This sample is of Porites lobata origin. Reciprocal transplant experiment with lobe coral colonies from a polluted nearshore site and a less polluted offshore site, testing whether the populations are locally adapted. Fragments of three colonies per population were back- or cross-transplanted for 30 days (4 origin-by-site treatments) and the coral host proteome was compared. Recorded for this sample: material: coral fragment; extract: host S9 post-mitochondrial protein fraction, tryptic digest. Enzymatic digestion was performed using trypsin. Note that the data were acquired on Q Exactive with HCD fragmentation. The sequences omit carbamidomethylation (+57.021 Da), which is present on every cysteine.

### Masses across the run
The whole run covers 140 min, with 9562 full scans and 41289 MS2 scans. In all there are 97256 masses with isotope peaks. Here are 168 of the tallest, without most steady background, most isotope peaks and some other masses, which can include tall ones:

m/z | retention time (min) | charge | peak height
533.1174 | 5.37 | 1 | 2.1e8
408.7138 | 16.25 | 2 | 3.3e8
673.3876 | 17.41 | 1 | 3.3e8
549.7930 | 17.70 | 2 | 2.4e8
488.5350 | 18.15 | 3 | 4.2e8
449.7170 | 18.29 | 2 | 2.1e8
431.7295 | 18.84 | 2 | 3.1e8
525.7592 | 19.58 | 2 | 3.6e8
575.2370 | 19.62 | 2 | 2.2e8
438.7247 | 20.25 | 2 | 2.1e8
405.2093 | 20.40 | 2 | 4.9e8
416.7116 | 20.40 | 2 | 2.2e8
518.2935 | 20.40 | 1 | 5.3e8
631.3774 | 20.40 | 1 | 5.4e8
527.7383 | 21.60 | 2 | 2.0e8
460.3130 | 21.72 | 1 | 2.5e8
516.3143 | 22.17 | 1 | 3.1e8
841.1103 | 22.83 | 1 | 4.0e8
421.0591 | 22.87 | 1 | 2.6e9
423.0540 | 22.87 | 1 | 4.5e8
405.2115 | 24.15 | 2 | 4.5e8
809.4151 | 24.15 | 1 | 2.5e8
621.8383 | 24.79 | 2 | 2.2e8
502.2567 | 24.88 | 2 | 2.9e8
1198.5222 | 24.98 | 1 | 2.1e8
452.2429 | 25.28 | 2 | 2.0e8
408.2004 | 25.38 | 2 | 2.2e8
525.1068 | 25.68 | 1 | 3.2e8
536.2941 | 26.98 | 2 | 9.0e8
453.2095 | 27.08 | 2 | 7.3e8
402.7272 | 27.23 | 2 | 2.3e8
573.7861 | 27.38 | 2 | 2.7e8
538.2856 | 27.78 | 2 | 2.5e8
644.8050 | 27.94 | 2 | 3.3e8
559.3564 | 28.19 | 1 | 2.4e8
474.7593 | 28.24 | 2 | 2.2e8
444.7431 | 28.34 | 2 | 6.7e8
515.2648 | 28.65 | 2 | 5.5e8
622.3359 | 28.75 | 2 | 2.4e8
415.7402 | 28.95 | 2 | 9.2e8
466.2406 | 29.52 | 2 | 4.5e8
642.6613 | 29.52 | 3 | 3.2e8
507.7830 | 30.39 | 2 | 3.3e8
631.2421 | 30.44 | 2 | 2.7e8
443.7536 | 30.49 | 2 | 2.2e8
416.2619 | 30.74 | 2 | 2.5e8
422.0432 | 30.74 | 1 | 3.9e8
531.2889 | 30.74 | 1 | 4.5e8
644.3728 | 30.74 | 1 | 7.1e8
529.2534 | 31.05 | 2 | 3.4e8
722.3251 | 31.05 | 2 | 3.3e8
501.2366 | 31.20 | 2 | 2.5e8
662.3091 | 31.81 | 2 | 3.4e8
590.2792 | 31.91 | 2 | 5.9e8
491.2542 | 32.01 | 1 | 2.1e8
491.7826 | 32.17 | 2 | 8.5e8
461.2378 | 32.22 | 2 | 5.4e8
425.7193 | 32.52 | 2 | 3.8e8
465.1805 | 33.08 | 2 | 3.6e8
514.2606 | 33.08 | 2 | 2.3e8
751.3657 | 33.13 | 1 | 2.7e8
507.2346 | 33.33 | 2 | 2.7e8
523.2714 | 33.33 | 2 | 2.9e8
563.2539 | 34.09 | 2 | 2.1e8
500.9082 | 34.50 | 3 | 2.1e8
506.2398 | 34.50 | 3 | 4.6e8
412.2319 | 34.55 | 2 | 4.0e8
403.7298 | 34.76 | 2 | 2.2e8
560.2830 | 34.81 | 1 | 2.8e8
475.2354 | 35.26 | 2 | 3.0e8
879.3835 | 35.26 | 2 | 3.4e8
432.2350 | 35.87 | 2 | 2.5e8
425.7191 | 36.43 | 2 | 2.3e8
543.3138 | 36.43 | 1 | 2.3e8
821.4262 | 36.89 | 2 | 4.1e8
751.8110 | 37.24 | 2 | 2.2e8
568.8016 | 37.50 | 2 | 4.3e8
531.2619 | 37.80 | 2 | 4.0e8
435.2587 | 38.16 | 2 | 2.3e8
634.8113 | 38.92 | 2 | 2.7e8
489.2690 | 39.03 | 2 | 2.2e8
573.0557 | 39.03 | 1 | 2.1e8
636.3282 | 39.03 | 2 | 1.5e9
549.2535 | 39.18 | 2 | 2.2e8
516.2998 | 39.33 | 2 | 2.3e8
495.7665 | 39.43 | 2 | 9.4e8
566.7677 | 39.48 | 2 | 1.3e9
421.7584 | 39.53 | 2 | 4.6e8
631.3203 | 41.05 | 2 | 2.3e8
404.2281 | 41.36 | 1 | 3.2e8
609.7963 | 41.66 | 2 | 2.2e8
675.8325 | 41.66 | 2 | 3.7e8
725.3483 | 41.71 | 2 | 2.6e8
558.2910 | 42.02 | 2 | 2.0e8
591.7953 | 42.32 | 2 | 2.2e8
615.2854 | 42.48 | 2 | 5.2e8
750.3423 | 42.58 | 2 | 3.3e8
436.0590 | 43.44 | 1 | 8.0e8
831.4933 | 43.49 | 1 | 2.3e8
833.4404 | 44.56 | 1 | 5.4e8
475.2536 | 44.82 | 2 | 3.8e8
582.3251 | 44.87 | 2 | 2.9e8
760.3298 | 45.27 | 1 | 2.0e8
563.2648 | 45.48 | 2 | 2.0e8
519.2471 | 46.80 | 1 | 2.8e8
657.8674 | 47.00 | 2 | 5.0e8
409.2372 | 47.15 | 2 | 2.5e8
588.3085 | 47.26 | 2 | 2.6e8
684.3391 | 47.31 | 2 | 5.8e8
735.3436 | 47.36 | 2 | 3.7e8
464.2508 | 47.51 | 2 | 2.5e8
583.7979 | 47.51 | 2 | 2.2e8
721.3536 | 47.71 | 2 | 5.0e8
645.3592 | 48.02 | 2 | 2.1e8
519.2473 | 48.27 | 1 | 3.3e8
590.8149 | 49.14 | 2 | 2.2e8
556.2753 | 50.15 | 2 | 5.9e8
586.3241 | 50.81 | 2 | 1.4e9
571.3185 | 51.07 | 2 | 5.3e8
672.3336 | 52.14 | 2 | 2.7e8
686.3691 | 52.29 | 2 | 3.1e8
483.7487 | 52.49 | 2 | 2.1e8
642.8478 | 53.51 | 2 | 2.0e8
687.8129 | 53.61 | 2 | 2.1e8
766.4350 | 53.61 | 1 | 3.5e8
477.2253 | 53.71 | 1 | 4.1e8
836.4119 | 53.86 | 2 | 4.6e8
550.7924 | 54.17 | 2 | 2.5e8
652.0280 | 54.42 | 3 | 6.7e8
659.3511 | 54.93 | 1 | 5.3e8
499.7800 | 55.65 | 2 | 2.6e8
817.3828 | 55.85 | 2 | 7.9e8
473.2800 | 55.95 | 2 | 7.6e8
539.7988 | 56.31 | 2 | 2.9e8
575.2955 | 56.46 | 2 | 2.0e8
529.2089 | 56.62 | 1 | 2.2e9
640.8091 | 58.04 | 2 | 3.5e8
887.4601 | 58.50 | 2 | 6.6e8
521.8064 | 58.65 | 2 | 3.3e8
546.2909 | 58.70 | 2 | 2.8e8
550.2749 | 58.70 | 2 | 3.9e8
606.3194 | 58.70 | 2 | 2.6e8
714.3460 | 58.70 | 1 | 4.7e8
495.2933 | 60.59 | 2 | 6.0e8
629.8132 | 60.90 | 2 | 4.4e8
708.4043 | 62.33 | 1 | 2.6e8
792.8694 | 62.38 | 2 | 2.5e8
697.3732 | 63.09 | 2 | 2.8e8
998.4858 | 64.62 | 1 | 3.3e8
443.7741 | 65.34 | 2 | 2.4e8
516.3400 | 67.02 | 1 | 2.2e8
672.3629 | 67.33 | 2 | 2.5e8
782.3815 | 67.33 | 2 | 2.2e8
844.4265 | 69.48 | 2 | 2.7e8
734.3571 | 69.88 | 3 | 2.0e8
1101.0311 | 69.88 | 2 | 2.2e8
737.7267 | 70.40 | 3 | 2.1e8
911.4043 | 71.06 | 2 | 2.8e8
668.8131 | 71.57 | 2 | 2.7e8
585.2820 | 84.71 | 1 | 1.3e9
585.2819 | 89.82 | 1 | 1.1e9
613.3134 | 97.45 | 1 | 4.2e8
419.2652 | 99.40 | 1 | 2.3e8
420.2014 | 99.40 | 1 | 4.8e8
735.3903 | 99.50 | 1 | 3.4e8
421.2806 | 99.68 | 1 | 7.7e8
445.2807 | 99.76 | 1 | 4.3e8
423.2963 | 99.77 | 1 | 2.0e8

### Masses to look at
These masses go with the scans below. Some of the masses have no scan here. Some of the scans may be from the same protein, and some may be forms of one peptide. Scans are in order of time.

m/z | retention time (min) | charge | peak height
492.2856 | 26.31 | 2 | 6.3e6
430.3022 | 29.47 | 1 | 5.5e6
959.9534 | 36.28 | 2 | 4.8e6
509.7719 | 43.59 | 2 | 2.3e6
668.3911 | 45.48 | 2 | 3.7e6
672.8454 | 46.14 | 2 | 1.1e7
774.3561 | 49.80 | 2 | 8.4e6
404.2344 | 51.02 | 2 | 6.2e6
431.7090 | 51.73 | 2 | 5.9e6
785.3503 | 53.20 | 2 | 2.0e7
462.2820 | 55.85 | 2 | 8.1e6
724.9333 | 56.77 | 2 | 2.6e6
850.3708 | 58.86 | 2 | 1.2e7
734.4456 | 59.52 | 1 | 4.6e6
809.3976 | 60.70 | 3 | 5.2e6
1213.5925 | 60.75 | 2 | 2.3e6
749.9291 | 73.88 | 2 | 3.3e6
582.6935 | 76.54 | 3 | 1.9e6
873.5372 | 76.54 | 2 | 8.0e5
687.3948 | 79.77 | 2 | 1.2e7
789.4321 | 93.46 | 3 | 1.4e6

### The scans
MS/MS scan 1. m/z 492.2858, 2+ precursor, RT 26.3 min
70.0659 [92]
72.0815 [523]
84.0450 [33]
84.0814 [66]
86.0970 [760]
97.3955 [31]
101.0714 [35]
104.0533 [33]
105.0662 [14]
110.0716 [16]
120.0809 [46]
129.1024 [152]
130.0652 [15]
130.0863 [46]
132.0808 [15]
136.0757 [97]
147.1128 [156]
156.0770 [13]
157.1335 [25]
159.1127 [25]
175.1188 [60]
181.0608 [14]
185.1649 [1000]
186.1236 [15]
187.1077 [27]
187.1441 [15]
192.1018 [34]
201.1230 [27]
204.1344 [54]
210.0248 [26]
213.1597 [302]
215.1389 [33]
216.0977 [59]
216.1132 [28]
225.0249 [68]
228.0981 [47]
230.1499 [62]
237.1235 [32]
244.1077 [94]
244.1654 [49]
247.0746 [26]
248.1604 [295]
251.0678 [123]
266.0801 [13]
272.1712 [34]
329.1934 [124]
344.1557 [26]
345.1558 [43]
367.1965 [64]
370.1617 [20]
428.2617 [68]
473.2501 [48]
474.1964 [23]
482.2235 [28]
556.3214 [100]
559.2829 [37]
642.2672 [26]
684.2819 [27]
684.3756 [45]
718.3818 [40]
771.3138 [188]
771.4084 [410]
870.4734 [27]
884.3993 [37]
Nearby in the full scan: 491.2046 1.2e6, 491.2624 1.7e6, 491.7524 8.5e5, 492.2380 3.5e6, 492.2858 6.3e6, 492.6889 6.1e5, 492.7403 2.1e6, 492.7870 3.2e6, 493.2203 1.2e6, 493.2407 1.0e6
Ions assigned: y1 +R 175.1188 | y2 +P 272.1712 | y3 +G 329.1934 | y4 +V 428.2617 | y5 +Q 556.3214 | y6 +Q 684.3756 | y7 +S 771.4084 | y8 +V 870.4734 | b2 +LV 213.1597 | a2 185.1649 | int. VS-CO 159.1127 | int. VS 187.1077 | int. SQ 216.0977 | int. SQQ 344.1557 | P immonium 70.0659 | V immonium 72.0815 | Q-NH3 immonium 84.0450 | L/I immonium 86.0970 | Q immonium 101.0714
Proposed peptides:
#1 LVSQQVGPR (confidence 99%)

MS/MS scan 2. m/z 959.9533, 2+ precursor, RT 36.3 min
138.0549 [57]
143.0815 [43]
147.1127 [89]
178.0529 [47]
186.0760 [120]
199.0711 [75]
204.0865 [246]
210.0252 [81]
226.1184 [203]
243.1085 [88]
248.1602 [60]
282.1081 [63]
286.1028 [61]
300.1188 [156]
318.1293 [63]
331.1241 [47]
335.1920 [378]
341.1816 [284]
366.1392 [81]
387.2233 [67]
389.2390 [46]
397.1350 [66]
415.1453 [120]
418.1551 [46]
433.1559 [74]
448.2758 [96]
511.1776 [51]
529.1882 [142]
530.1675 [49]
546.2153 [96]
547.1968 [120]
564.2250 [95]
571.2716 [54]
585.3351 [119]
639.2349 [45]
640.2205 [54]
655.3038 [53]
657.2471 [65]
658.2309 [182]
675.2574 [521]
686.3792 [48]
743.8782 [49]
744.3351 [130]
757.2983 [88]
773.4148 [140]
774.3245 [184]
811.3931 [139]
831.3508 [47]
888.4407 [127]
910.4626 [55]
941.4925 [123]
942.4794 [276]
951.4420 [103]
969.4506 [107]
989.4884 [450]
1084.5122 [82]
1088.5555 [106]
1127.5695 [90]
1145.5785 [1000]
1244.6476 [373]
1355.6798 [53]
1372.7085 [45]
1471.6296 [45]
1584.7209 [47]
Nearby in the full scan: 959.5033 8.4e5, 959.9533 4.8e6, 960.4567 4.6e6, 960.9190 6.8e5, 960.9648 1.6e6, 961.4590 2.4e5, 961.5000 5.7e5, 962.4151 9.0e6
Ions assigned: y1 +K 147.1127 | y2 +T 248.1602 | y3 +S 335.1920 | y4 +I 448.2758 | y5 +H 585.3351 | y6 +T 686.3792 | y7 +S 773.4148 | y8 +D 888.4407 | y9 +T 989.4884 | y10 +V 1088.5555 | y11 +G 1145.5785 | y12 +V 1244.6476 | y13 +Q 1372.7085 | y14 2+ +N 743.8782 | b3 +[+42.0106]-SST 318.1293 | b4 +D 433.1559 | b5 +N 547.1968 | b6 +Q 675.2574 | b7 +V 774.3245 | b8 +G 831.3508 | b14 1471.6296 | b15 +I 1584.7209 | y11-H2O 1127.5695 | y13-NH3 1355.6798 | b2-H2O 199.0711 | b3-H2O 300.1188 | b4-H2O 415.1453 | b5-H2O 529.1882 | b5-NH3 530.1675 | b6-H2O 657.2471 | b6-NH3 658.2309 | b7-NH3 757.2983 | prec-NH3 2+ 951.4420 | int. NQ 243.1085 | int. TDN 331.1241 | int. STDN 418.1551
Proposed peptides:
#1 [+42.0106]-SSTDNQVGVTDSTHISTK (confidence 99%)

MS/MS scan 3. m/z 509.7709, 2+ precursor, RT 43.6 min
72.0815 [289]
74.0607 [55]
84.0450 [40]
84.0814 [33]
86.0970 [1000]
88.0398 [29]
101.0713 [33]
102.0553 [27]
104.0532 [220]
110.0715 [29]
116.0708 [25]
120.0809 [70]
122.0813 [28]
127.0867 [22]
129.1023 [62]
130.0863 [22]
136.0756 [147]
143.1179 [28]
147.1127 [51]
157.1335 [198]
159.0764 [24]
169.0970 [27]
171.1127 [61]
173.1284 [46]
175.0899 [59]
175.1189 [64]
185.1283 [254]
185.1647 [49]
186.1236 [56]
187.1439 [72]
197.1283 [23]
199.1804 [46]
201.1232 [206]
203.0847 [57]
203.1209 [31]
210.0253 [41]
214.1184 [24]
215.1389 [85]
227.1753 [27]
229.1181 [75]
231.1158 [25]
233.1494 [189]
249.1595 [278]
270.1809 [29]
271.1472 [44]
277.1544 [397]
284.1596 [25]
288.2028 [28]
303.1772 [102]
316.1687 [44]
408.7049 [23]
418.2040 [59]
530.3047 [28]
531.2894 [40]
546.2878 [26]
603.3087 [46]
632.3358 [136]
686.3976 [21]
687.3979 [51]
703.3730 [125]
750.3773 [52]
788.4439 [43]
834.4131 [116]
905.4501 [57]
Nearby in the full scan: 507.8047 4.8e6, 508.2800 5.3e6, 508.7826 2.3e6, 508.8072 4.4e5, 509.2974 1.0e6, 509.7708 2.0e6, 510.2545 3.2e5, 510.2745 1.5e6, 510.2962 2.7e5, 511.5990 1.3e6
Ions assigned: y1 +R 175.1189 | y3 +AG 303.1772 | y4 +D 418.2040 | y5 +L 531.2894 | y6 +T 632.3358 | y7 +A 703.3730 | y8 +M 834.4131 | y9 +A 905.4501 | b2 +IA 185.1283 | b3 +M 316.1687 | y8-H2O 2+ 408.7049 | a2 157.1335 | int. AM-CO 175.0899 | int. TL-CO 187.1439 | int. TL-H2O 197.1283 | int. LD-CO 201.1232 | int. AM 203.0847 | int. TL 215.1389 | int. LD 229.1181 | T immonium 74.0607 | L/I immonium 86.0970 | D immonium 88.0398 | M immonium 104.0532
Proposed peptides:
#1 IAMATLDAGR (confidence 99%)

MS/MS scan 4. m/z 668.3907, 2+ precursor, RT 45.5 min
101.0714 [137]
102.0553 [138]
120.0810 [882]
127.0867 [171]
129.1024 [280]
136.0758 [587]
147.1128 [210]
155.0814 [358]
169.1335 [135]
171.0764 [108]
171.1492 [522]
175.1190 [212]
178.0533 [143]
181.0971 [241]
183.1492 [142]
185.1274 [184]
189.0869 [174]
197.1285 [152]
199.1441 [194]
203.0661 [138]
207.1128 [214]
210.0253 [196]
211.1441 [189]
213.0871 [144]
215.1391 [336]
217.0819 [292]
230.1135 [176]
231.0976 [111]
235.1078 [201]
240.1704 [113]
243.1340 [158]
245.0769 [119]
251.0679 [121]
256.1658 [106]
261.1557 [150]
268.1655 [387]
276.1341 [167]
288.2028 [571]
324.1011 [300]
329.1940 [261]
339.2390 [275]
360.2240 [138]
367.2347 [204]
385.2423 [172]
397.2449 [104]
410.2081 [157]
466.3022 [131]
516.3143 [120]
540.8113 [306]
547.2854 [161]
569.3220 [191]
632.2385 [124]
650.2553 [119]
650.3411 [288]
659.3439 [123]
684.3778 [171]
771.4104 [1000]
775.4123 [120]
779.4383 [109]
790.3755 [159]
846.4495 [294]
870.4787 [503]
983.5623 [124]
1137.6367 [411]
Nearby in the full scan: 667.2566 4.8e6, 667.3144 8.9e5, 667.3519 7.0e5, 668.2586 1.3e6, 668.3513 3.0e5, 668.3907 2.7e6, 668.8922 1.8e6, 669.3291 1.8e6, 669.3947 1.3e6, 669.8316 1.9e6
Against scan 1, the neutral mass is about 352.21 Da heavier. The peaks in common include scan 1's y1, y3, y6, y7 and y8.
Ions assigned: y1 +R 175.1190 | y3 +GP 329.1940 | y6 +QQV 684.3778 | y7 +S 771.4104 | y8 +V 870.4787 | y9 +L 983.5623 | y10 2+ +P 540.8113 | y11 +G 1137.6367 | y11 2+ 569.3220 | b2 +VV 199.1441 | b3 +G 256.1658 | b5 +PL 466.3022 | a2 171.1492 | int. GPL 268.1655 | int. VGPL 367.2347 | int. PLVS 397.2449 | Q immonium 101.0714
Proposed peptides:
#1 VVGPLVSQQVGPR (confidence 99%)

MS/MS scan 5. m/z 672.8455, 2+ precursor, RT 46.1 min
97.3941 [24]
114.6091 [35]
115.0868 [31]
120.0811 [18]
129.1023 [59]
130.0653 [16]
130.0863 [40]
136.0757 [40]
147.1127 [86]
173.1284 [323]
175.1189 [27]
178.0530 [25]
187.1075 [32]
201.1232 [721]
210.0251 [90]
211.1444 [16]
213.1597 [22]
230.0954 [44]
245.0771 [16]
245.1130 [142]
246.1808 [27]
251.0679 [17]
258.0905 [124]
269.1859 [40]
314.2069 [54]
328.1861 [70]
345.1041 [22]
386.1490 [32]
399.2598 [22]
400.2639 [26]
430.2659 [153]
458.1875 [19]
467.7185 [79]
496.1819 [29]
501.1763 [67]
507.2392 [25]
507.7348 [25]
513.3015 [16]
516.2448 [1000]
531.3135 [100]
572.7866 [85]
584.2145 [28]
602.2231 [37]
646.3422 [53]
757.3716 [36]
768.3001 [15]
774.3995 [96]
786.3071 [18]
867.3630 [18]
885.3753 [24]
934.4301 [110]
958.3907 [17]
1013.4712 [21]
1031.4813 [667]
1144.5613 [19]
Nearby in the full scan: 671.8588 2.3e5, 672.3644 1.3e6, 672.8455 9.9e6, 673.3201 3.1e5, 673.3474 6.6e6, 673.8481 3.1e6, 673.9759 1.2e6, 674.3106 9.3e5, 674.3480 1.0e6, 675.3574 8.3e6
Ions assigned: y1 +K 147.1127 | y2 +V 246.1808 | y4 +PS 430.2659 | y5 +T 531.3135 | y6 +D 646.3422 | y7 +Q 774.3995 | y8 +C 934.4301 | y8 2+ 467.7185 | y9 +P 1031.4813 | y9 2+ 516.2448 | y10 +I 1144.5613 | y10 2+ 572.7866 | b2 +SL 201.1232 | b3 +I 314.2069 | y1-H2O 129.1023 | y1-NH3 130.0863 | y5-H2O 513.3015 | y7-NH3 757.3716 | y9-H2O 1013.4712 | y9-H2O 2+ 507.2392 | y9-NH3 2+ 507.7348 | a2 173.1284 | int. SV 187.1075 | int. IP 211.1444 | int. PC-CO 230.0954 | int. PC 258.0905 | int. PCQ 386.1490 | int. PCQD 501.1763 | int. PCQDT 602.2231
Proposed peptides:
#1 SLIPCQDTPSVK (confidence 99%)

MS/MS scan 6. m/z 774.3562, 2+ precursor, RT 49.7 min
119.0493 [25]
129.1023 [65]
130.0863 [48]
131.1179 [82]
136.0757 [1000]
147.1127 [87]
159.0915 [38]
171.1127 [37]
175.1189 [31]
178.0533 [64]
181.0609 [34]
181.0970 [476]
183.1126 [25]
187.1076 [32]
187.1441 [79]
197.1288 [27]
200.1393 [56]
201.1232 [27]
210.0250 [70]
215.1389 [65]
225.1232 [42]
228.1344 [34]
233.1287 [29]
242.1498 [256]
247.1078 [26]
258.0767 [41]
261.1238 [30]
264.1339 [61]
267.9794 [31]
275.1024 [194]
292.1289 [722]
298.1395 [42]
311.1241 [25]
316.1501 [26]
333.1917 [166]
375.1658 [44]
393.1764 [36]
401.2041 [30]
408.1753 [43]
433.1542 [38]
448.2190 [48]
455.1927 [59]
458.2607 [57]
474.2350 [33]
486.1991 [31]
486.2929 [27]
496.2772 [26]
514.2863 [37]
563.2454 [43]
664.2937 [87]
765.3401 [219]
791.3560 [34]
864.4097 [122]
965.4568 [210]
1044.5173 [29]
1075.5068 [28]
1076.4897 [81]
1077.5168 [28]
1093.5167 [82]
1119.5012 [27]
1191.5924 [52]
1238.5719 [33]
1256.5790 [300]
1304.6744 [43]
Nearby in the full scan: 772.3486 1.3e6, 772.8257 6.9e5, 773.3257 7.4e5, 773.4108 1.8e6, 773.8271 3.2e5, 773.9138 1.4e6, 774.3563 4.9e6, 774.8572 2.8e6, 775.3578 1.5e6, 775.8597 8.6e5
Ions assigned: y1 +K 147.1127 | y2 +W 333.1917 | y3 +D 448.2190 | y4 +D 563.2454 | y5 +T 664.2937 | y6 +T 765.3401 | y7 +V 864.4097 | y8 +T 965.4568 | y9 +Q 1093.5167 | y10 +Y 1256.5790 | b2 +YQ 292.1289 | b3 +Y 455.1927 | y1-H2O 129.1023 | y1-NH3 130.0863 | y9-H2O 1075.5068 | y9-NH3 1076.4897 | y10-H2O 1238.5719 | b2-NH3 275.1024 | a2 264.1339 | int. TV-H2O 183.1126 | int. TV 201.1232 | int. YQT-H2O 375.1658 | int. YQT 393.1764 | int. TTDD 433.1542 | Y immonium 136.0757 | W immonium 159.0915
Proposed peptides:
#1 YQYQTVTTDDWK (confidence 99%)

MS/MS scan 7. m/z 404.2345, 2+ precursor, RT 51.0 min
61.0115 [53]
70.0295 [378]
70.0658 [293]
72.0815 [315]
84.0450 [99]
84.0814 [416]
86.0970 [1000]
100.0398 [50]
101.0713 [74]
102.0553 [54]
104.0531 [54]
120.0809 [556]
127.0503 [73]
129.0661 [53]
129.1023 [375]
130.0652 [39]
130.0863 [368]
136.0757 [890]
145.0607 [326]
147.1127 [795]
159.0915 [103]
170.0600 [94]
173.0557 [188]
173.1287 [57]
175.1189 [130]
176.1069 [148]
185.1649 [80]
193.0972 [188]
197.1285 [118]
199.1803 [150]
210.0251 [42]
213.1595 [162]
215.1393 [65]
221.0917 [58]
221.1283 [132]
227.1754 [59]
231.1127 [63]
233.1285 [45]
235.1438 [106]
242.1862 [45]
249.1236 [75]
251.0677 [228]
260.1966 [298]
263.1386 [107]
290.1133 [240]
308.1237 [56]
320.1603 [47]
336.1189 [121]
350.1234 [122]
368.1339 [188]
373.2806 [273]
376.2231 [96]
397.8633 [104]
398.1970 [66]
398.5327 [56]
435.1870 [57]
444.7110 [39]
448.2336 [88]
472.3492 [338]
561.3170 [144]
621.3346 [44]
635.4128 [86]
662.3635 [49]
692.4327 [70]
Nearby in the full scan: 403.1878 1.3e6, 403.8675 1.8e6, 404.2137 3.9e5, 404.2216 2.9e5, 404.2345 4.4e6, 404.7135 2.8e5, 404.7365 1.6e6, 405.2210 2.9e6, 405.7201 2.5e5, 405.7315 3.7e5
Ions assigned: y1 +K 147.1127 | y2 +I 260.1966 | y3 +L 373.2806 | y4 +V 472.3492 | y5 +Y 635.4128 | y6 +G 692.4327 | b2 +DG 173.0557 | b3 +Y 336.1189 | b4 +V 435.1870 | y1-H2O 129.1023 | y1-NH3 130.0863 | y2-H2O 242.1862 | a2 145.0607 | a3 308.1237 | int. VL-CO 185.1649 | int. GY-CO 193.0972 | int. LI-CO 199.1803 | int. VL 213.1595 | int. GY 221.0917 | int. LI 227.1754 | int. YV-CO 235.1438 | int. YV 263.1386 | int. GYV 320.1603 | int. YVL 376.2231 | V immonium 72.0815 | K-NH3 immonium 84.0814 | L/I immonium 86.0970 | Y immonium 136.0757
Proposed peptides:
#1 DGYVLIK (confidence 99%)

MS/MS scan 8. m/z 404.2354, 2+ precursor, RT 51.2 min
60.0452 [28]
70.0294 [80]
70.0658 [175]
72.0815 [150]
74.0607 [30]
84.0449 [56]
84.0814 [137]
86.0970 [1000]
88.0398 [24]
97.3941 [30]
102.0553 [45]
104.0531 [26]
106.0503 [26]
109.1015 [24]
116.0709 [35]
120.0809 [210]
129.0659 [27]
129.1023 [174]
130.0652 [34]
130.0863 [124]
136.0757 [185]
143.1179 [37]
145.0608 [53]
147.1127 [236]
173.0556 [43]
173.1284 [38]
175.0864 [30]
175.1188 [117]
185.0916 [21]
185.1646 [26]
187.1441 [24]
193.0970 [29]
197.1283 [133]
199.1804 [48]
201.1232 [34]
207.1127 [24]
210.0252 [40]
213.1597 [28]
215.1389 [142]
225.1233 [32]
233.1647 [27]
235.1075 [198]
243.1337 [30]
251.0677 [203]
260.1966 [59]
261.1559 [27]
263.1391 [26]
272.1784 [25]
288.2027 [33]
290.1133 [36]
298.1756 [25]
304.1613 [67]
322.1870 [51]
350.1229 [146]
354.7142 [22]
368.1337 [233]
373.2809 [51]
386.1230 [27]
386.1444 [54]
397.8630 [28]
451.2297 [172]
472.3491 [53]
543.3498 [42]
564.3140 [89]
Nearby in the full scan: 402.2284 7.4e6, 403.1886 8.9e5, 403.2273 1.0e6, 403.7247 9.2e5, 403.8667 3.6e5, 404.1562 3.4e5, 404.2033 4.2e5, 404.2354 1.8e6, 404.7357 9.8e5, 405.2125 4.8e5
The same precursor as scan 7 and at about the same time. Shared peaks include scan 7's b2, y1, y2, y3 and y4.
Ions assigned: y1 +K 147.1127 | y2 +I 260.1966 | y3 +L 373.2809 | y4 +V 472.3491 | b2 +DG 173.0556 | y1-H2O 129.1023 | y1-NH3 130.0863 | a1 88.0398 | a2 145.0608 | V immonium 72.0815 | K-NH3 immonium 84.0814 | L/I immonium 86.0970 | Y immonium 136.0757
Proposed peptides:
#1 DGYVLIK (confidence 99%)

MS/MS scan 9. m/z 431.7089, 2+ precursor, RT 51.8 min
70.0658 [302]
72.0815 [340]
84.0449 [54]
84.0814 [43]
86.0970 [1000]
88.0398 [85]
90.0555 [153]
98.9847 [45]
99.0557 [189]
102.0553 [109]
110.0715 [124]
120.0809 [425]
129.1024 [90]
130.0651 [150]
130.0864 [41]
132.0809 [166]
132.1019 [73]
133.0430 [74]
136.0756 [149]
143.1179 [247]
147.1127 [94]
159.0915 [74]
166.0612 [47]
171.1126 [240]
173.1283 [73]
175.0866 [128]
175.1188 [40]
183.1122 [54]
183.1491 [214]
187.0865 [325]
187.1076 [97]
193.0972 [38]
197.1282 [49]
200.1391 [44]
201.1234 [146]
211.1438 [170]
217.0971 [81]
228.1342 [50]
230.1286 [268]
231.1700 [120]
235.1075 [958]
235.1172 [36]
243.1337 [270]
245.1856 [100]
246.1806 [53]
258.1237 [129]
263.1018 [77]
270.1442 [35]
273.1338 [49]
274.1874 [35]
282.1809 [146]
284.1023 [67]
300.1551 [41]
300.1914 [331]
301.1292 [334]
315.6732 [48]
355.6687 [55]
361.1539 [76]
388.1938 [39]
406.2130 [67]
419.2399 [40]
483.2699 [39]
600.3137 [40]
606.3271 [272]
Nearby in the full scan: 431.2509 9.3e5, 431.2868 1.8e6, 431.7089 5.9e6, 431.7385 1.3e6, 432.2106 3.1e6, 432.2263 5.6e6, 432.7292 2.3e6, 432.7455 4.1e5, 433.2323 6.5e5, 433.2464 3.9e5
Ions assigned: -
Proposed peptides: no peptide assigned

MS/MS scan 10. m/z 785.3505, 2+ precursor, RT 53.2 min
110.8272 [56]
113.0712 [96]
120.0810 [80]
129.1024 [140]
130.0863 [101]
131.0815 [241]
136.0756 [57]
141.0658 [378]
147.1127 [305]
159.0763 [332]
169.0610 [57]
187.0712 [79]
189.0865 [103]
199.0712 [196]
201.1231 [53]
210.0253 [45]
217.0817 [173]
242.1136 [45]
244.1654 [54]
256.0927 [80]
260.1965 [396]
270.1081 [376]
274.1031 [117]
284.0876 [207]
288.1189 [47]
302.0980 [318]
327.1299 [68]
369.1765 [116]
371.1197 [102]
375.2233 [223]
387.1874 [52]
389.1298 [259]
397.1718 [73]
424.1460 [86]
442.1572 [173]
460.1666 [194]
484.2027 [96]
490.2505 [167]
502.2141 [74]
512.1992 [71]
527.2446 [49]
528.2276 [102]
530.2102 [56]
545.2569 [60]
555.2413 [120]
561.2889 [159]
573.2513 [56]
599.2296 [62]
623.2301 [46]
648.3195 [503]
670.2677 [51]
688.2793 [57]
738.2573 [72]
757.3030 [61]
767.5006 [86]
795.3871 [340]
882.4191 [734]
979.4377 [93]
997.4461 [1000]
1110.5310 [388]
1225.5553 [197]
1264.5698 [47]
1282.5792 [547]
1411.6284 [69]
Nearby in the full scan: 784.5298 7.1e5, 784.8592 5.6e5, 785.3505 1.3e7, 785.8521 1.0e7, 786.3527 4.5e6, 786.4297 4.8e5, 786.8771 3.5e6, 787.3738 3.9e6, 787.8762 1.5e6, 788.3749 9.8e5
Ions assigned: y1 +K 147.1127 | y2 +I 260.1965 | y3 +D 375.2233 | y4 +D 490.2505 | y5 +A 561.2889 | y6 +S 648.3195 | y7 +F 795.3871 | y8 +S 882.4191 | y9 +D 997.4461 | y10 +L 1110.5310 | y11 +D 1225.5553 | y12 +G 1282.5792 | y13 +E 1411.6284 | b2 +AS 159.0763 | b3 +E 288.1189 | b5 +GD 460.1666 | b6 +L 573.2513 | b7 +D 688.2793 | y1-H2O 129.1024 | y1-NH3 130.0863 | y9-H2O 979.4377 | y12-H2O 1264.5698 | b2-H2O 141.0658 | b3-H2O 270.1081 | b4-H2O 327.1299 | b5-H2O 442.1572 | b6-H2O 555.2413 | b7-H2O 670.2677 | b8-H2O 757.3030 | a2 131.0815 | a6 545.2569 | int. EG-H2O 169.0610 | int. EG 187.0712 | int. SE-CO 189.0865 | int. SE-H2O 199.0712 | int. SE 217.0817 | int. SEG-H2O 256.0927 | int. SEG 274.1031 | int. EGD-H2O 284.0876 | int. EGD 302.0980 | int. SEGD 389.1298 | F immonium 120.0810
Proposed peptides:
#1 ASEGDLDSFSADDIK (confidence 99%)

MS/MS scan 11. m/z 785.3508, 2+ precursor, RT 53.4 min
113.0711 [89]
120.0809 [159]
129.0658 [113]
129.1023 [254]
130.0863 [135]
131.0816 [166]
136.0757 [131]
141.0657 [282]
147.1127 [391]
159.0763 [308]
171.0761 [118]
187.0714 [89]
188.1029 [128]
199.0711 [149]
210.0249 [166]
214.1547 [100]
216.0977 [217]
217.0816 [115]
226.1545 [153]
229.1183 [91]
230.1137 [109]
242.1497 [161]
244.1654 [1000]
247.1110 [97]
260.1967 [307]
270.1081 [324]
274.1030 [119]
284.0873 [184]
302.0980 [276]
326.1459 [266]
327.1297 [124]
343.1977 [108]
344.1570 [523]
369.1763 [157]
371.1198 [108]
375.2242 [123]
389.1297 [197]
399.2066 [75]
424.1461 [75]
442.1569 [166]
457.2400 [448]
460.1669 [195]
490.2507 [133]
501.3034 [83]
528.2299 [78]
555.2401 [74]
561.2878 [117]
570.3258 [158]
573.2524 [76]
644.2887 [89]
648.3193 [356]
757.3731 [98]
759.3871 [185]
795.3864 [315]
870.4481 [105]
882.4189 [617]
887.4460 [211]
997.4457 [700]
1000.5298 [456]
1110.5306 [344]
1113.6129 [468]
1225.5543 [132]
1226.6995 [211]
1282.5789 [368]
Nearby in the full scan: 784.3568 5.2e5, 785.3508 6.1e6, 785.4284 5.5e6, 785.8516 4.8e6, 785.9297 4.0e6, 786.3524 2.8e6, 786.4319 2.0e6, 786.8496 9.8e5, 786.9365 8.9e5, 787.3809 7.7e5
The same precursor as scan 10 and at about the same time. Shared peaks include scan 10's y5, y6, y7, y8, y9, y10, y11 and y12.
Ions assigned: y1 +K 147.1127 | y2 +I 260.1967 | y3 +D 375.2242 | y4 +D 490.2507 | y5 +A 561.2878 | y6 +S 648.3193 | y7 +F 795.3864 | y8 +S 882.4189 | y9 +D 997.4457 | y10 +L 1110.5306 | y11 +D 1225.5543 | y12 +G 1282.5789 | b2 +AS 159.0763 | b5 +EGD 460.1669 | b6 +L 573.2524 | y1-H2O 129.1023 | y1-NH3 130.0863 | b2-H2O 141.0657 | b3-H2O 270.1081 | b4-H2O 327.1297 | b5-H2O 442.1569 | b6-H2O 555.2401 | a2 131.0816 | int. EG 187.0714 | int. SE-H2O 199.0711 | int. SE 217.0816 | int. DL 229.1183 | int. SEG 274.1030 | int. EGD-H2O 284.0873 | int. EGD 302.0980 | int. SEGD 389.1297 | F immonium 120.0809
Proposed peptides:
#1 ASEGDLDSFSADDIK (confidence 99%)
Probable co-eluting peptide: NTQIILQEESGIPK, charge 2, m/z 785.43; its peaks: b2 216.0977 | y2 244.1654 | b3 344.1570 | b4 457.2400 | y5 501.3034 | b5 570.3258 | y7 759.3871 | y8 887.4460 | y9 1000.5298 | y10 1113.6129 | y11 1226.6995

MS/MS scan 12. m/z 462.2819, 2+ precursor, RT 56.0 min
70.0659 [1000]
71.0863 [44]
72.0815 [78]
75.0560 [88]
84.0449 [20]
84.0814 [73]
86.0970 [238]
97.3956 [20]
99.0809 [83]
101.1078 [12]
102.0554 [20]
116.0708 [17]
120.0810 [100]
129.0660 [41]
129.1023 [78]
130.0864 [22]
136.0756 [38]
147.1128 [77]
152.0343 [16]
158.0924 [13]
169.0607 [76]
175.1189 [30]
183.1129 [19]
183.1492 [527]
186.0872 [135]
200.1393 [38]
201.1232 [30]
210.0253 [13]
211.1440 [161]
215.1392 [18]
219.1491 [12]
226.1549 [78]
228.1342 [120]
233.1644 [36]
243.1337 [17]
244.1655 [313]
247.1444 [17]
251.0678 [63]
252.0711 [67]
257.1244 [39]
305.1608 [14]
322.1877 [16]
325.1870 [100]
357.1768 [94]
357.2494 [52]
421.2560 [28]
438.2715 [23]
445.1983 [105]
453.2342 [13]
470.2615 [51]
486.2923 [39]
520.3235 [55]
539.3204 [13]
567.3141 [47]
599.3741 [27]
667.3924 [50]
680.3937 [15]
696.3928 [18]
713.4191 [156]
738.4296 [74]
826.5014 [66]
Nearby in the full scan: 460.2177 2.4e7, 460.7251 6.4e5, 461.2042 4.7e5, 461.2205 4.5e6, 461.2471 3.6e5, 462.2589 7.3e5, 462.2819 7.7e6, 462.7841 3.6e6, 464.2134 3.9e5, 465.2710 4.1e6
Ions assigned: y1 +K 147.1128 | y2 +P 244.1655 | y3 +L 357.2494 | y4 +E 486.2923 | y5 +I 599.3741 | y6 +N 713.4191 | y7 +L 826.5014 | b2 +PL 211.1440 | b3 +N 325.1870 | b4 +I 438.2715 | b5 +E 567.3141 | b6 +L 680.3937 | y1-H2O 129.1023 | y1-NH3 130.0864 | y2-H2O 226.1549 | y6-NH3 696.3928 | a2 183.1492 | a5 539.3204 | int. LN-CO 200.1393 | int. IE-CO 215.1392 | int. LN 228.1342 | int. IE 243.1337 | int. NIE 357.1768 | int. LNIE 470.2615 | P immonium 70.0659 | E-H2O immonium 84.0449 | K-NH3 immonium 84.0814 | L/I immonium 86.0970 | K immonium 101.1078 | E immonium 102.0554
Proposed peptides:
#1 PLNIELPK (confidence 99%)

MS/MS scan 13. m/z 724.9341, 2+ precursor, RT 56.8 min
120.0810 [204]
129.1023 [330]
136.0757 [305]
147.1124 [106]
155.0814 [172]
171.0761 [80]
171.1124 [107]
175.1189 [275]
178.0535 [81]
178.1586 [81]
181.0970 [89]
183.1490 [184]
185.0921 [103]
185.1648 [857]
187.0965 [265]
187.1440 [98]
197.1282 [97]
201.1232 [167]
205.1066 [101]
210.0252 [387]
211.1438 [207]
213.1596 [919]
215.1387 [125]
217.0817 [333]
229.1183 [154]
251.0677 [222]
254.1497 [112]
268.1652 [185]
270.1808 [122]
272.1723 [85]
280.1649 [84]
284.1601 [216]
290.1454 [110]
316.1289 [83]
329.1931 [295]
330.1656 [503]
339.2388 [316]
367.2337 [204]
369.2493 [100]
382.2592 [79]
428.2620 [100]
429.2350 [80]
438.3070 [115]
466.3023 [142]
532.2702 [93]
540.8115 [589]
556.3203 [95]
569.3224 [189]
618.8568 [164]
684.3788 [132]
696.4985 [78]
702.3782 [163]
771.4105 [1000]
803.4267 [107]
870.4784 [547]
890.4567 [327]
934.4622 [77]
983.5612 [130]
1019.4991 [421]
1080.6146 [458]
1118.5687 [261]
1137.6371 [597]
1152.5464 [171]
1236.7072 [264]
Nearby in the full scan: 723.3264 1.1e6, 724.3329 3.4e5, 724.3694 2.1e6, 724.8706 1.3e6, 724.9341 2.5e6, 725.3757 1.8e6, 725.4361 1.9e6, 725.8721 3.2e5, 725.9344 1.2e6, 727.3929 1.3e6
Against scan 4, the neutral mass is about 113.09 Da heavier. Shared peaks include that scan's y3, y6, y7, y8, y9, y10 2+, y11 and y11 2+. Shifted by that mass: that scan's b3 to 369.2493 (b4 here).
Ions assigned: y1 +R 175.1189 | y2 +P 272.1723 | y3 +G 329.1931 | y4 +V 428.2620 | y5 +Q 556.3203 | y6 +Q 684.3788 | y7 +S 771.4105 | y8 +V 870.4784 | y9 +L 983.5612 | y10 +P 1080.6146 | y10 2+ 540.8115 | y11 +G 1137.6371 | y11 2+ 569.3224 | y12 +V 1236.7072 | y12 2+ 618.8568 | b2 +LV 213.1596 | b4 +VG 369.2493 | b5 +P 466.3023 | a2 185.1648 | a5 438.3070 | int. GP 155.0814 | int. PL-CO 183.1490 | int. PL 211.1438 | int. VGP 254.1497 | int. GPL 268.1652 | int. VGPL 367.2337
Proposed peptides:
#1 LVVGPLVSQQVGPR (confidence 99%)

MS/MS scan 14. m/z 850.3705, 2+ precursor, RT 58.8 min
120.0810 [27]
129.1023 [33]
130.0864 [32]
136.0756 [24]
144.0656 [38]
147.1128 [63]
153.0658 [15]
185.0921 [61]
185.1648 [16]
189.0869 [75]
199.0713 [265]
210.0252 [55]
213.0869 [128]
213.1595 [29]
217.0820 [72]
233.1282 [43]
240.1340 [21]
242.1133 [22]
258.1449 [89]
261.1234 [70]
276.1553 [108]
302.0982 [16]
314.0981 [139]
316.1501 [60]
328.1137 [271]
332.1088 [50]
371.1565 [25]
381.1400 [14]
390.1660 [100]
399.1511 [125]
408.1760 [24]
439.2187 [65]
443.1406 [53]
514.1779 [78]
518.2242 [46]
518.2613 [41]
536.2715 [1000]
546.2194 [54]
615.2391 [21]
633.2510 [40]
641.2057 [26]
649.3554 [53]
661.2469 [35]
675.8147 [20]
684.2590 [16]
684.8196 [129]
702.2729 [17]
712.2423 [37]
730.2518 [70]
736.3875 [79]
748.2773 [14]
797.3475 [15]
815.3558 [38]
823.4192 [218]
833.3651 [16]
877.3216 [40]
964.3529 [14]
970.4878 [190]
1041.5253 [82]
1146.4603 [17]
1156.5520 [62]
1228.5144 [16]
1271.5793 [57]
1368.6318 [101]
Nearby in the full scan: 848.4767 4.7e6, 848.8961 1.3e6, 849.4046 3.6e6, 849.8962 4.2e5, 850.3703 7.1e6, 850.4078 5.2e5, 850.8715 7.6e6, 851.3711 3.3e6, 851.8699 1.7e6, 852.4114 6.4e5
Ions assigned: y1 +K 147.1128 | y2 +E 276.1553 | y3 +Y 439.2187 | y4 +P 536.2715 | y5 +I 649.3554 | y6 +S 736.3875 | y7 +S 823.4192 | y8 +F 970.4878 | y9 +A 1041.5253 | y10 +D 1156.5520 | y11 +D 1271.5793 | y12 +P 1368.6318 | y12 2+ 684.8196 | b2 +DT 217.0820 | b3 +D 332.1088 | b7 730.2518 | b8 +F 877.3216 | b9 +S 964.3529 | y1-H2O 129.1023 | y1-NH3 130.0864 | y2-H2O 258.1449 | y4-H2O 518.2613 | y12-H2O 2+ 675.8147 | b2-H2O 199.0713 | b3-H2O 314.0981 | b6-H2O 641.2057 | b7-H2O 712.2423 | b11-H2O 1146.4603 | a2 189.0869 | int. DP-CO 185.0921 | int. DP 213.0869 | int. PY-CO 233.1282 | int. PY 261.1234 | int. DDA 302.0982 | int. DPD 328.1137 | int. PYE 390.1660 | int. PDDA 399.1511 | int. DPDD 443.1406 | int. PDDAF 546.2194 | int. PDDAFS 633.2510 | F immonium 120.0810 | Y immonium 136.0756
Proposed peptides:
#1 DTDPDDAFSSIPYEK (confidence 99%)

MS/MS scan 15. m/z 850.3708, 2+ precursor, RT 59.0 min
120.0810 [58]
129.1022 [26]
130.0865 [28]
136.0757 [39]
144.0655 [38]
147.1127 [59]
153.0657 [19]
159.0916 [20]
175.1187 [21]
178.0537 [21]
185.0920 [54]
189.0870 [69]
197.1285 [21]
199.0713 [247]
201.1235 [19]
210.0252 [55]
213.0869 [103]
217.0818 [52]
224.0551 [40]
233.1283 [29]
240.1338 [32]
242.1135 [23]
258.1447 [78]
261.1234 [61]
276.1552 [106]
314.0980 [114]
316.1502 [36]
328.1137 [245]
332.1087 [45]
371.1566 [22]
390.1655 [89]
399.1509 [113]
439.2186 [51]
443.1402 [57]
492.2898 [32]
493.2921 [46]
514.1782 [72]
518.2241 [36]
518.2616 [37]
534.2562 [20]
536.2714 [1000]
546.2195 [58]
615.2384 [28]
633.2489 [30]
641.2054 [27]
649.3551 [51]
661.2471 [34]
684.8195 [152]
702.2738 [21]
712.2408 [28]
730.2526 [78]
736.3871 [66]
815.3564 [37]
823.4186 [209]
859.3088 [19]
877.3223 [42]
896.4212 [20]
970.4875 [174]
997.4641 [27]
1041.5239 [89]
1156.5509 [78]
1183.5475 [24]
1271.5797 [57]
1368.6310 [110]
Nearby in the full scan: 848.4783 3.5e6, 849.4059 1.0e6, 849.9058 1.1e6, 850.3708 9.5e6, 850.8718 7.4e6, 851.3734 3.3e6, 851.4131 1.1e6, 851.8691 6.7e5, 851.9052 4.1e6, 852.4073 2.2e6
The same precursor as scan 14 and at about the same time. The peaks in common include that scan's y6, y7, y8, y9, y10, y11, y12 and y12 2+.
Ions assigned: y1 +K 147.1127 | y2 +E 276.1552 | y3 +Y 439.2186 | y4 +P 536.2714 | y5 +I 649.3551 | y6 +S 736.3871 | y7 +S 823.4186 | y8 +F 970.4875 | y9 +A 1041.5239 | y10 +D 1156.5509 | y11 +D 1271.5797 | y12 +P 1368.6310 | y12 2+ 684.8195 | b2 +DT 217.0818 | b3 +D 332.1087 | b7 730.2526 | b8 +F 877.3223 | y1-H2O 129.1022 | y1-NH3 130.0865 | y2-H2O 258.1447 | y4-H2O 518.2616 | b2-H2O 199.0713 | b3-H2O 314.0980 | b6-H2O 641.2054 | b7-H2O 712.2408 | b8-H2O 859.3088 | a2 189.0870 | int. DP-CO 185.0920 | int. SI 201.1235 | int. DP 213.0869 | int. PY-CO 233.1283 | int. PY 261.1234 | int. DPD 328.1137 | int. PYE 390.1655 | int. PDDA 399.1509 | int. DPDD 443.1402 | int. PDDAF 546.2195 | int. PDDAFS 633.2489 | F immonium 120.0810 | Y immonium 136.0757
Proposed peptides:
#1 DTDPDDAFSSIPYEK (confidence 99%)

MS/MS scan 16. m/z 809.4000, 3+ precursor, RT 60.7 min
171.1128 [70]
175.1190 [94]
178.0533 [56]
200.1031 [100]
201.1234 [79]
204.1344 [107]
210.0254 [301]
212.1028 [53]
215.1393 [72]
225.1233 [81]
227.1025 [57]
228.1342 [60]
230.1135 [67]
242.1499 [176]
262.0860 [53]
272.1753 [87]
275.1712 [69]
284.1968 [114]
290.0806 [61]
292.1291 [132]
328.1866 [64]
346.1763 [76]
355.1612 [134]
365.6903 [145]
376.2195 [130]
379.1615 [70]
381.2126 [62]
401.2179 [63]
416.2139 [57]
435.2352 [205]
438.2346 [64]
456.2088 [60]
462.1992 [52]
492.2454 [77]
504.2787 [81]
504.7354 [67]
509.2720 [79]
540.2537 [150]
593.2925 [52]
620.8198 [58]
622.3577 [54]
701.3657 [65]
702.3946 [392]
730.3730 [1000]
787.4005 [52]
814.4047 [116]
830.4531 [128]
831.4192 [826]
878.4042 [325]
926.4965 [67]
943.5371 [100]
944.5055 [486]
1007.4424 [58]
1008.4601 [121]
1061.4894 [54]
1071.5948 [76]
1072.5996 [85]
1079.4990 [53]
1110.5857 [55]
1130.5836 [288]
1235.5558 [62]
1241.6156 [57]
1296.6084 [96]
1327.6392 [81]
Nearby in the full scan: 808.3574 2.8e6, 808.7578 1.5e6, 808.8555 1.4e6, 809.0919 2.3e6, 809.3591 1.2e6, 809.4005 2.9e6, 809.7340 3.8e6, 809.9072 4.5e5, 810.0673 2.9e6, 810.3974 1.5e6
Ions assigned: y2 +GK 204.1344 | y3 +A 275.1712 | y4 +T 376.2195 | y5 +Q 504.2787 | y7 +PE 730.3730 | y7 2+ 365.6903 | y8 +T 831.4192 | y8 2+ 416.2139 | y9 +L 944.5055 | y10 +W 1130.5836 | b2 +IS 201.1234 | b4 +YQ 492.2454 | b5 +T 593.2925 | b13 1296.6084 | y9-H2O 926.4965 | y11-NH3 1241.6156 | y11-H2O 2+ 620.8198 | b3-H2O 346.1763 | b10-H2O 1008.4601 | b11-H2O 1079.4990 | int. AQ 200.1031 | int. QT-H2O 212.1028 | int. LT 215.1393 | int. PE 227.1025 | int. QT 230.1135 | int. YQ 292.1291 | int. PEQ 355.1612 | int. SYQ 379.1615 | int. WLT 401.2179 | int. TPEQ 456.2088
Proposed peptides:
#1 ISYQTSSTASAAQWLTPEQTAGK (confidence 99%)
Probable co-eluting peptide: CEGCLCNVIAGYAK, charge 2, m/z 807.86; its peaks: b2 290.0806 | y3 381.2126 | y4 438.2346 | y5 509.2720 | y6 622.3577

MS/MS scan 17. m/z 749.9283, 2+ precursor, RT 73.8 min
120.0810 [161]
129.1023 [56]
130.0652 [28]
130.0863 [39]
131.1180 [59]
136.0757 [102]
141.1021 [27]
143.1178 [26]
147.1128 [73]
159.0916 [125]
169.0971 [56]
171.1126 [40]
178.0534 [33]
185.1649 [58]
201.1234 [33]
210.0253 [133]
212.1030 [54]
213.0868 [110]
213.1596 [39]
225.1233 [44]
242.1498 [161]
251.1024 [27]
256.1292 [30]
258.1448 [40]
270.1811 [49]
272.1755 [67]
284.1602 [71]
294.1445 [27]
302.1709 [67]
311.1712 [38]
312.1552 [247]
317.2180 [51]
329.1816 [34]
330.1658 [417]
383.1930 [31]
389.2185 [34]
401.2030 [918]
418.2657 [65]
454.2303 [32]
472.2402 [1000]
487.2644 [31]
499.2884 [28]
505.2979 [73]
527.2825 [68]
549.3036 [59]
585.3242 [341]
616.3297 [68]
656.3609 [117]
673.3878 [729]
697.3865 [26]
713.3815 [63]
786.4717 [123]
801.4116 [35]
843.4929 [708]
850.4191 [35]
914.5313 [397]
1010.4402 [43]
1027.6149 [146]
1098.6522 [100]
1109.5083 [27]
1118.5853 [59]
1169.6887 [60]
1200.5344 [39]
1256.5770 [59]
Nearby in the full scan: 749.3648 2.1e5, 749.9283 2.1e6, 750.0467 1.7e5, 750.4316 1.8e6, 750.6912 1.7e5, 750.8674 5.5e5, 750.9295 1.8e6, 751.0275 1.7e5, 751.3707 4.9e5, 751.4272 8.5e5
Ions assigned: y1 +K 147.1128 | y3 +GI 317.2180 | y4 +T 418.2657 | y5 +S 505.2979 | y7 +PA 673.3878 | y8 +I 786.4717 | y9 +G 843.4929 | y10 +A 914.5313 | y11 +L 1027.6149 | y12 +A 1098.6522 | y13 +A 1169.6887 | b3 +[+42.0106]-TSV 330.1658 | b4 +A 401.2030 | b5 +A 472.2402 | b6 +L 585.3242 | b7 +A 656.3609 | b8 +G 713.3815 | y1-H2O 129.1023 | y1-NH3 130.0863 | b2-H2O 213.0868 | b3-H2O 312.1552 | b4-H2O 383.1930 | b5-H2O 454.2303 | a3 302.1709 | int. PA-CO 141.1021 | int. VA-CO 143.1178 | int. PA 169.0971 | int. VA 171.1126 | int. VAA 242.1498 | int. PAS 256.1292 | int. SVA 258.1448 | int. SVAA 329.1816 | int. PASTGI 527.2825
Proposed peptides:
#1 [+42.0106]-TSVAALAGIPASTGIK (confidence 99%)

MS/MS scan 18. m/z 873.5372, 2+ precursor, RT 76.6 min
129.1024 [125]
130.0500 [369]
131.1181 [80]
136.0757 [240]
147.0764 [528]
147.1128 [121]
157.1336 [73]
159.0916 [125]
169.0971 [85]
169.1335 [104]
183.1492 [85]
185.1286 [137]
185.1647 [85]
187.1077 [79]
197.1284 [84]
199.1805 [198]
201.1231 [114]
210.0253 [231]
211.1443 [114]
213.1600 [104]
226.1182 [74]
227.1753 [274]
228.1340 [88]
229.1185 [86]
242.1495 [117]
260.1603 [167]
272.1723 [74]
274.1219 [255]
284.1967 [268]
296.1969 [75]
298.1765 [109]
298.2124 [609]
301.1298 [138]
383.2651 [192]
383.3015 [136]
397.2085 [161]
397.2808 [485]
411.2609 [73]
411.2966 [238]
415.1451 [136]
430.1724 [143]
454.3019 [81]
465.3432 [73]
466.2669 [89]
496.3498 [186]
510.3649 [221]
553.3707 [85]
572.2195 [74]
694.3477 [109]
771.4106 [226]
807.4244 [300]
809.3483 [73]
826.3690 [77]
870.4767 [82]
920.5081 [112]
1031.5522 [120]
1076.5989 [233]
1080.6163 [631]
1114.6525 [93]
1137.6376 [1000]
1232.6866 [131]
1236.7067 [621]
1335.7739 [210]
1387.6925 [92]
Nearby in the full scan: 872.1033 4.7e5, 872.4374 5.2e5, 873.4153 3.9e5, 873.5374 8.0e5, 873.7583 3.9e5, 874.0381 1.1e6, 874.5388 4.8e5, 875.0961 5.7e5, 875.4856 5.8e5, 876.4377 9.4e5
Compared with scan 13, the neutral mass is about 297.21 Da heavier. The peaks in common include that scan's y2, y7, y8, y10, y11 and y12. Shifted by that mass: scan 13's b2 to 510.3649 (b5 here).
Ions assigned: y2 +PR 272.1723 | y7 771.4106 | y8 +V 870.4767 | y10 +PL 1080.6163 | y11 +G 1137.6376 | y12 +V 1236.7067 | y13 +V 1335.7739 | b2 +LI 227.1753 | b3 +A 298.2124 | b4 +L 411.2966 | b5 +V 510.3649 | a2 199.1805 | a4 383.3015 | int. ALV 284.1967 | int. ALVV 383.2651 | int. IALV 397.2808
Proposed peptides:
#1 LIALVVGPLVSQQVGPR (confidence 99%)

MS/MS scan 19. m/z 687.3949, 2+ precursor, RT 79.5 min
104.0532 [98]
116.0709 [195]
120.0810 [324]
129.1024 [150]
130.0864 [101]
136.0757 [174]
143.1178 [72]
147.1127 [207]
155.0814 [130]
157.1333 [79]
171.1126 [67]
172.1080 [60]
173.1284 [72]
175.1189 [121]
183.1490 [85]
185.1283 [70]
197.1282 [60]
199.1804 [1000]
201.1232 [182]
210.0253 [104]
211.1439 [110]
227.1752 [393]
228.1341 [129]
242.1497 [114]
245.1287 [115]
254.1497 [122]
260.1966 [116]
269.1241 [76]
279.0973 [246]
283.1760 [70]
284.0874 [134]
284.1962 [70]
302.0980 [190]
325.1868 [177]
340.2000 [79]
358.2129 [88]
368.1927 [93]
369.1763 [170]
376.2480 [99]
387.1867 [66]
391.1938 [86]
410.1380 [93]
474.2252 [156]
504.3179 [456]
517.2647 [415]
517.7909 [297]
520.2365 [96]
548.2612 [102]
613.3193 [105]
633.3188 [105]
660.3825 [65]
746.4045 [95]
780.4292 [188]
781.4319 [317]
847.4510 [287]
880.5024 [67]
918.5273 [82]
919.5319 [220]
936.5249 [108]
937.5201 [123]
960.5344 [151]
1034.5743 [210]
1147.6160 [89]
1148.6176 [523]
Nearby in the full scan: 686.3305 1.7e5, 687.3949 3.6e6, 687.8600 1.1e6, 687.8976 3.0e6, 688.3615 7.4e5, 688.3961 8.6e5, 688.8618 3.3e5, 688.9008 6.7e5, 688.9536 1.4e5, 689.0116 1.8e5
Ions assigned: y1 +K 147.1127 | y2 +L 260.1966 | y4 +PF 504.3179 | y6 +FE 780.4292 | y8 +GV 936.5249 | y11 +GGP 1147.6160 | b2 +IL 227.1752 | b3 +G 284.1962 | y1-H2O 129.1024 | y1-NH3 130.0864 | a2 199.1804 | int. LGG 228.1341 | int. PGV 254.1497 | int. GGPG 269.1241 | int. LGGP 325.1868 | int. PFL 358.2129 | F immonium 120.0810 | y8 M+1 937.5201
Proposed peptides:
#1 ILGGPGVFEPFLK (confidence 99%)
Probable co-eluting peptide: EGDILTLLESER, charge 2, m/z 687.86; its peaks: y1 175.1189 | b3 302.0980 | y3 391.1938 | y4 520.2365 | y5 633.3188 | y6 746.4045 | y7 847.4510 | y8 960.5344

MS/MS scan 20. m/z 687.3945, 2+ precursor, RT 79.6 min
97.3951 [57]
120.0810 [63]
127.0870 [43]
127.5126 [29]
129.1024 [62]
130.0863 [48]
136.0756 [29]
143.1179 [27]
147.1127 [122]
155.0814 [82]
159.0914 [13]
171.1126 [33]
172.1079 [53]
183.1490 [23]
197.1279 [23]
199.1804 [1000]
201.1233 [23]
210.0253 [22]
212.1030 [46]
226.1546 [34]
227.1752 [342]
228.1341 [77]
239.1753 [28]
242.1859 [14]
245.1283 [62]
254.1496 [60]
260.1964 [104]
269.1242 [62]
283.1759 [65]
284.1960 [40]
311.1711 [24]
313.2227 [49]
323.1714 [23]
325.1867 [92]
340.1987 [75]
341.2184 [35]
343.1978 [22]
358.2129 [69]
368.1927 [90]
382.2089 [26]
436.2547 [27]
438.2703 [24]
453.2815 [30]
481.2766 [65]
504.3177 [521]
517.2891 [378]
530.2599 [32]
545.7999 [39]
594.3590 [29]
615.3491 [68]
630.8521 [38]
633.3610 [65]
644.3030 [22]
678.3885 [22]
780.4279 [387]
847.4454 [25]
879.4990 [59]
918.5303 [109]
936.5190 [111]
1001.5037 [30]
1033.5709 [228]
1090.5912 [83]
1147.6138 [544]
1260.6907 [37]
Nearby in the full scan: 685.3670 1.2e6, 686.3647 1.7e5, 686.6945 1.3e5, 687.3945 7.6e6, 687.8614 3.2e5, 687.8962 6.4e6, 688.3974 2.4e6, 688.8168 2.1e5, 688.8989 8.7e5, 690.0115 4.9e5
The same precursor as scan 19 and at about the same time. Shared peaks include scan 19's b2, b3, y1, y2, y4, y6, y8 and y11.
Ions assigned: y1 +K 147.1127 | y2 +L 260.1964 | y4 +PF 504.3177 | y5 +E 633.3610 | y6 +F 780.4279 | y7 +V 879.4990 | y8 +G 936.5190 | y9 +P 1033.5709 | y9 2+ 517.2891 | y10 +G 1090.5912 | y10 2+ 545.7999 | y11 +G 1147.6138 | y12 +L 1260.6907 | y12 2+ 630.8521 | b2 +IL 227.1752 | b3 +G 284.1960 | b4 +G 341.2184 | b5 +P 438.2703 | b7 +GV 594.3590 | y1-H2O 129.1024 | y1-NH3 130.0863 | y2-H2O 242.1859 | y5-H2O 615.3491 | y6-NH3 2+ 382.2089 | a2 199.1804 | a4 313.2227 | prec-H2O 2+ 678.3885 | int. GP-CO 127.0870 | int. LG-CO 143.1179 | int. GP 155.0814 | int. LG 171.1126 | int. GGP 212.1030 | int. LGG 228.1341 | int. PF 245.1283 | int. PGV 254.1496 | int. GGPG 269.1242 | int. GPGV 311.1711 | int. LGGP 325.1867 | int. PFL 358.2129 | int. PGVFE 530.2599 | F immonium 120.0810
Proposed peptides:
#1 ILGGPGVFEPFLK (confidence 99%)

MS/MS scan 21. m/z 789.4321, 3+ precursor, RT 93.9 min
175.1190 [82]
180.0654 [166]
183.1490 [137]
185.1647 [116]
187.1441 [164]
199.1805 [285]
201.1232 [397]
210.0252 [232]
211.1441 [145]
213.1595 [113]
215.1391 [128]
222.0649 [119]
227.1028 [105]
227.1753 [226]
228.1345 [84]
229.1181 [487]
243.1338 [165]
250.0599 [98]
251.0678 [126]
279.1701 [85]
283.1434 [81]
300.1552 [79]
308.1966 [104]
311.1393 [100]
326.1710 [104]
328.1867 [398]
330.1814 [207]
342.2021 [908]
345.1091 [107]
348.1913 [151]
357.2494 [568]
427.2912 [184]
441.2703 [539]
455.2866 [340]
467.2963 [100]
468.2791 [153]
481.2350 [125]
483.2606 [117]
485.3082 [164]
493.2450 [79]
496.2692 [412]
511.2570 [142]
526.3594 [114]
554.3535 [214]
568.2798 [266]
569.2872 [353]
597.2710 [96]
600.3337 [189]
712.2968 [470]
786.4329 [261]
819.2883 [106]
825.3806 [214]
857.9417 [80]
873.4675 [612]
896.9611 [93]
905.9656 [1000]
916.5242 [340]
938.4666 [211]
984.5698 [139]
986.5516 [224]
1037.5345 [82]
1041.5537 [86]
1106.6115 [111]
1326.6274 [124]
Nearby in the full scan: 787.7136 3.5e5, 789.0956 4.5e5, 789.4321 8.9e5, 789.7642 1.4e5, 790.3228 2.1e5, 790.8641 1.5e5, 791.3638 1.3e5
Ions assigned: -
Proposed peptides: unidentified

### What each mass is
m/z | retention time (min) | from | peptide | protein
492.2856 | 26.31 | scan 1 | LVSQQVGPR | Peptidase M1 leukotriene A4 hydrolase/aminopeptidase C-terminal domain-containing protein (A0ABN8R7U0)
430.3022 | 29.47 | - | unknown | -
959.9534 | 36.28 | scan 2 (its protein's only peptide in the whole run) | [+42.0106]-SSTDNQVGVTDSTHISTK | Microtubule-associated protein Jupiter (A0ABN8MZP3) (rests on one peptide)
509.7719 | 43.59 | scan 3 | IAMATLDAGR | Short-chain specific acyl-CoA dehydrogenase, mitochondrial (A0ABN8NFG1)
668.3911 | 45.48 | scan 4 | VVGPLVSQQVGPR | Peptidase M1 leukotriene A4 hydrolase/aminopeptidase C-terminal domain-containing protein (A0ABN8R7U0)
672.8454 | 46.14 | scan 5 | SLIPCQDTPSVK | Peptidase M1 leukotriene A4 hydrolase/aminopeptidase C-terminal domain-containing protein (A0ABN8R7U0)
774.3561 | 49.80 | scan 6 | YQYQTVTTDDWK | Peptidase M1 leukotriene A4 hydrolase/aminopeptidase C-terminal domain-containing protein (A0ABN8R7U0)
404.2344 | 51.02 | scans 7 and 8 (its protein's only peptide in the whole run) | DGYVLIK | Poly [ADP-ribose] polymerase (A0ABN8NPH2) (rests on one peptide)
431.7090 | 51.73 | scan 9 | unknown | -
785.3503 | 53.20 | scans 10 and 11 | ASEGDLDSFSADDIK | Peptidase M1 leukotriene A4 hydrolase/aminopeptidase C-terminal domain-containing protein (A0ABN8R7U0)
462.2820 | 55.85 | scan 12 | PLNIELPK | Peptidase M1 leukotriene A4 hydrolase/aminopeptidase C-terminal domain-containing protein (A0ABN8R7U0)
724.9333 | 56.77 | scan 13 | LVVGPLVSQQVGPR | Peptidase M1 leukotriene A4 hydrolase/aminopeptidase C-terminal domain-containing protein (A0ABN8R7U0)
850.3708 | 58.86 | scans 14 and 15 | DTDPDDAFSSIPYEK | Peptidase M1 leukotriene A4 hydrolase/aminopeptidase C-terminal domain-containing protein (A0ABN8R7U0)
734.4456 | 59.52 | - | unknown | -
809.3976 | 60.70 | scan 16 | ISYQTSSTASAAQWLTPEQTAGK | Peptidase M1 leukotriene A4 hydrolase/aminopeptidase C-terminal domain-containing protein (A0ABN8R7U0)
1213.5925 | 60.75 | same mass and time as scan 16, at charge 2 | ISYQTSSTASAAQWLTPEQTAGK | Peptidase M1 leukotriene A4 hydrolase/aminopeptidase C-terminal domain-containing protein (A0ABN8R7U0)
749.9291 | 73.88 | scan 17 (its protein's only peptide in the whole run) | [+42.0106]-TSVAALAGIPASTGIK | RRM domain-containing protein (A0ABN8QPS6) (rests on one peptide)
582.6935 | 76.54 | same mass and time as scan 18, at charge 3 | LIALVVGPLVSQQVGPR | Peptidase M1 leukotriene A4 hydrolase/aminopeptidase C-terminal domain-containing protein (A0ABN8R7U0)
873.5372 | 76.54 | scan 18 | LIALVVGPLVSQQVGPR | Peptidase M1 leukotriene A4 hydrolase/aminopeptidase C-terminal domain-containing protein (A0ABN8R7U0)
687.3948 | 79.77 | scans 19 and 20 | ILGGPGVFEPFLK | Peptidase M1 leukotriene A4 hydrolase/aminopeptidase C-terminal domain-containing protein (A0ABN8R7U0)
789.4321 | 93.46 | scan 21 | unknown | -

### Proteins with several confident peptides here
- Scans 1, 4, 5, 6, 10, 11, 12, 13, 14, 15, 16, 18, 19 and 20: 11 peptides of Peptidase M1 leukotriene A4 hydrolase/aminopeptidase C-terminal domain-containing protein (PLOB_00014538, A0ABN8R7U0). These scans cover residues 128-135, 147-169, 185-196, 244-260, 417-431, 442-454, 460-471 and 526-540 of its 662 residues.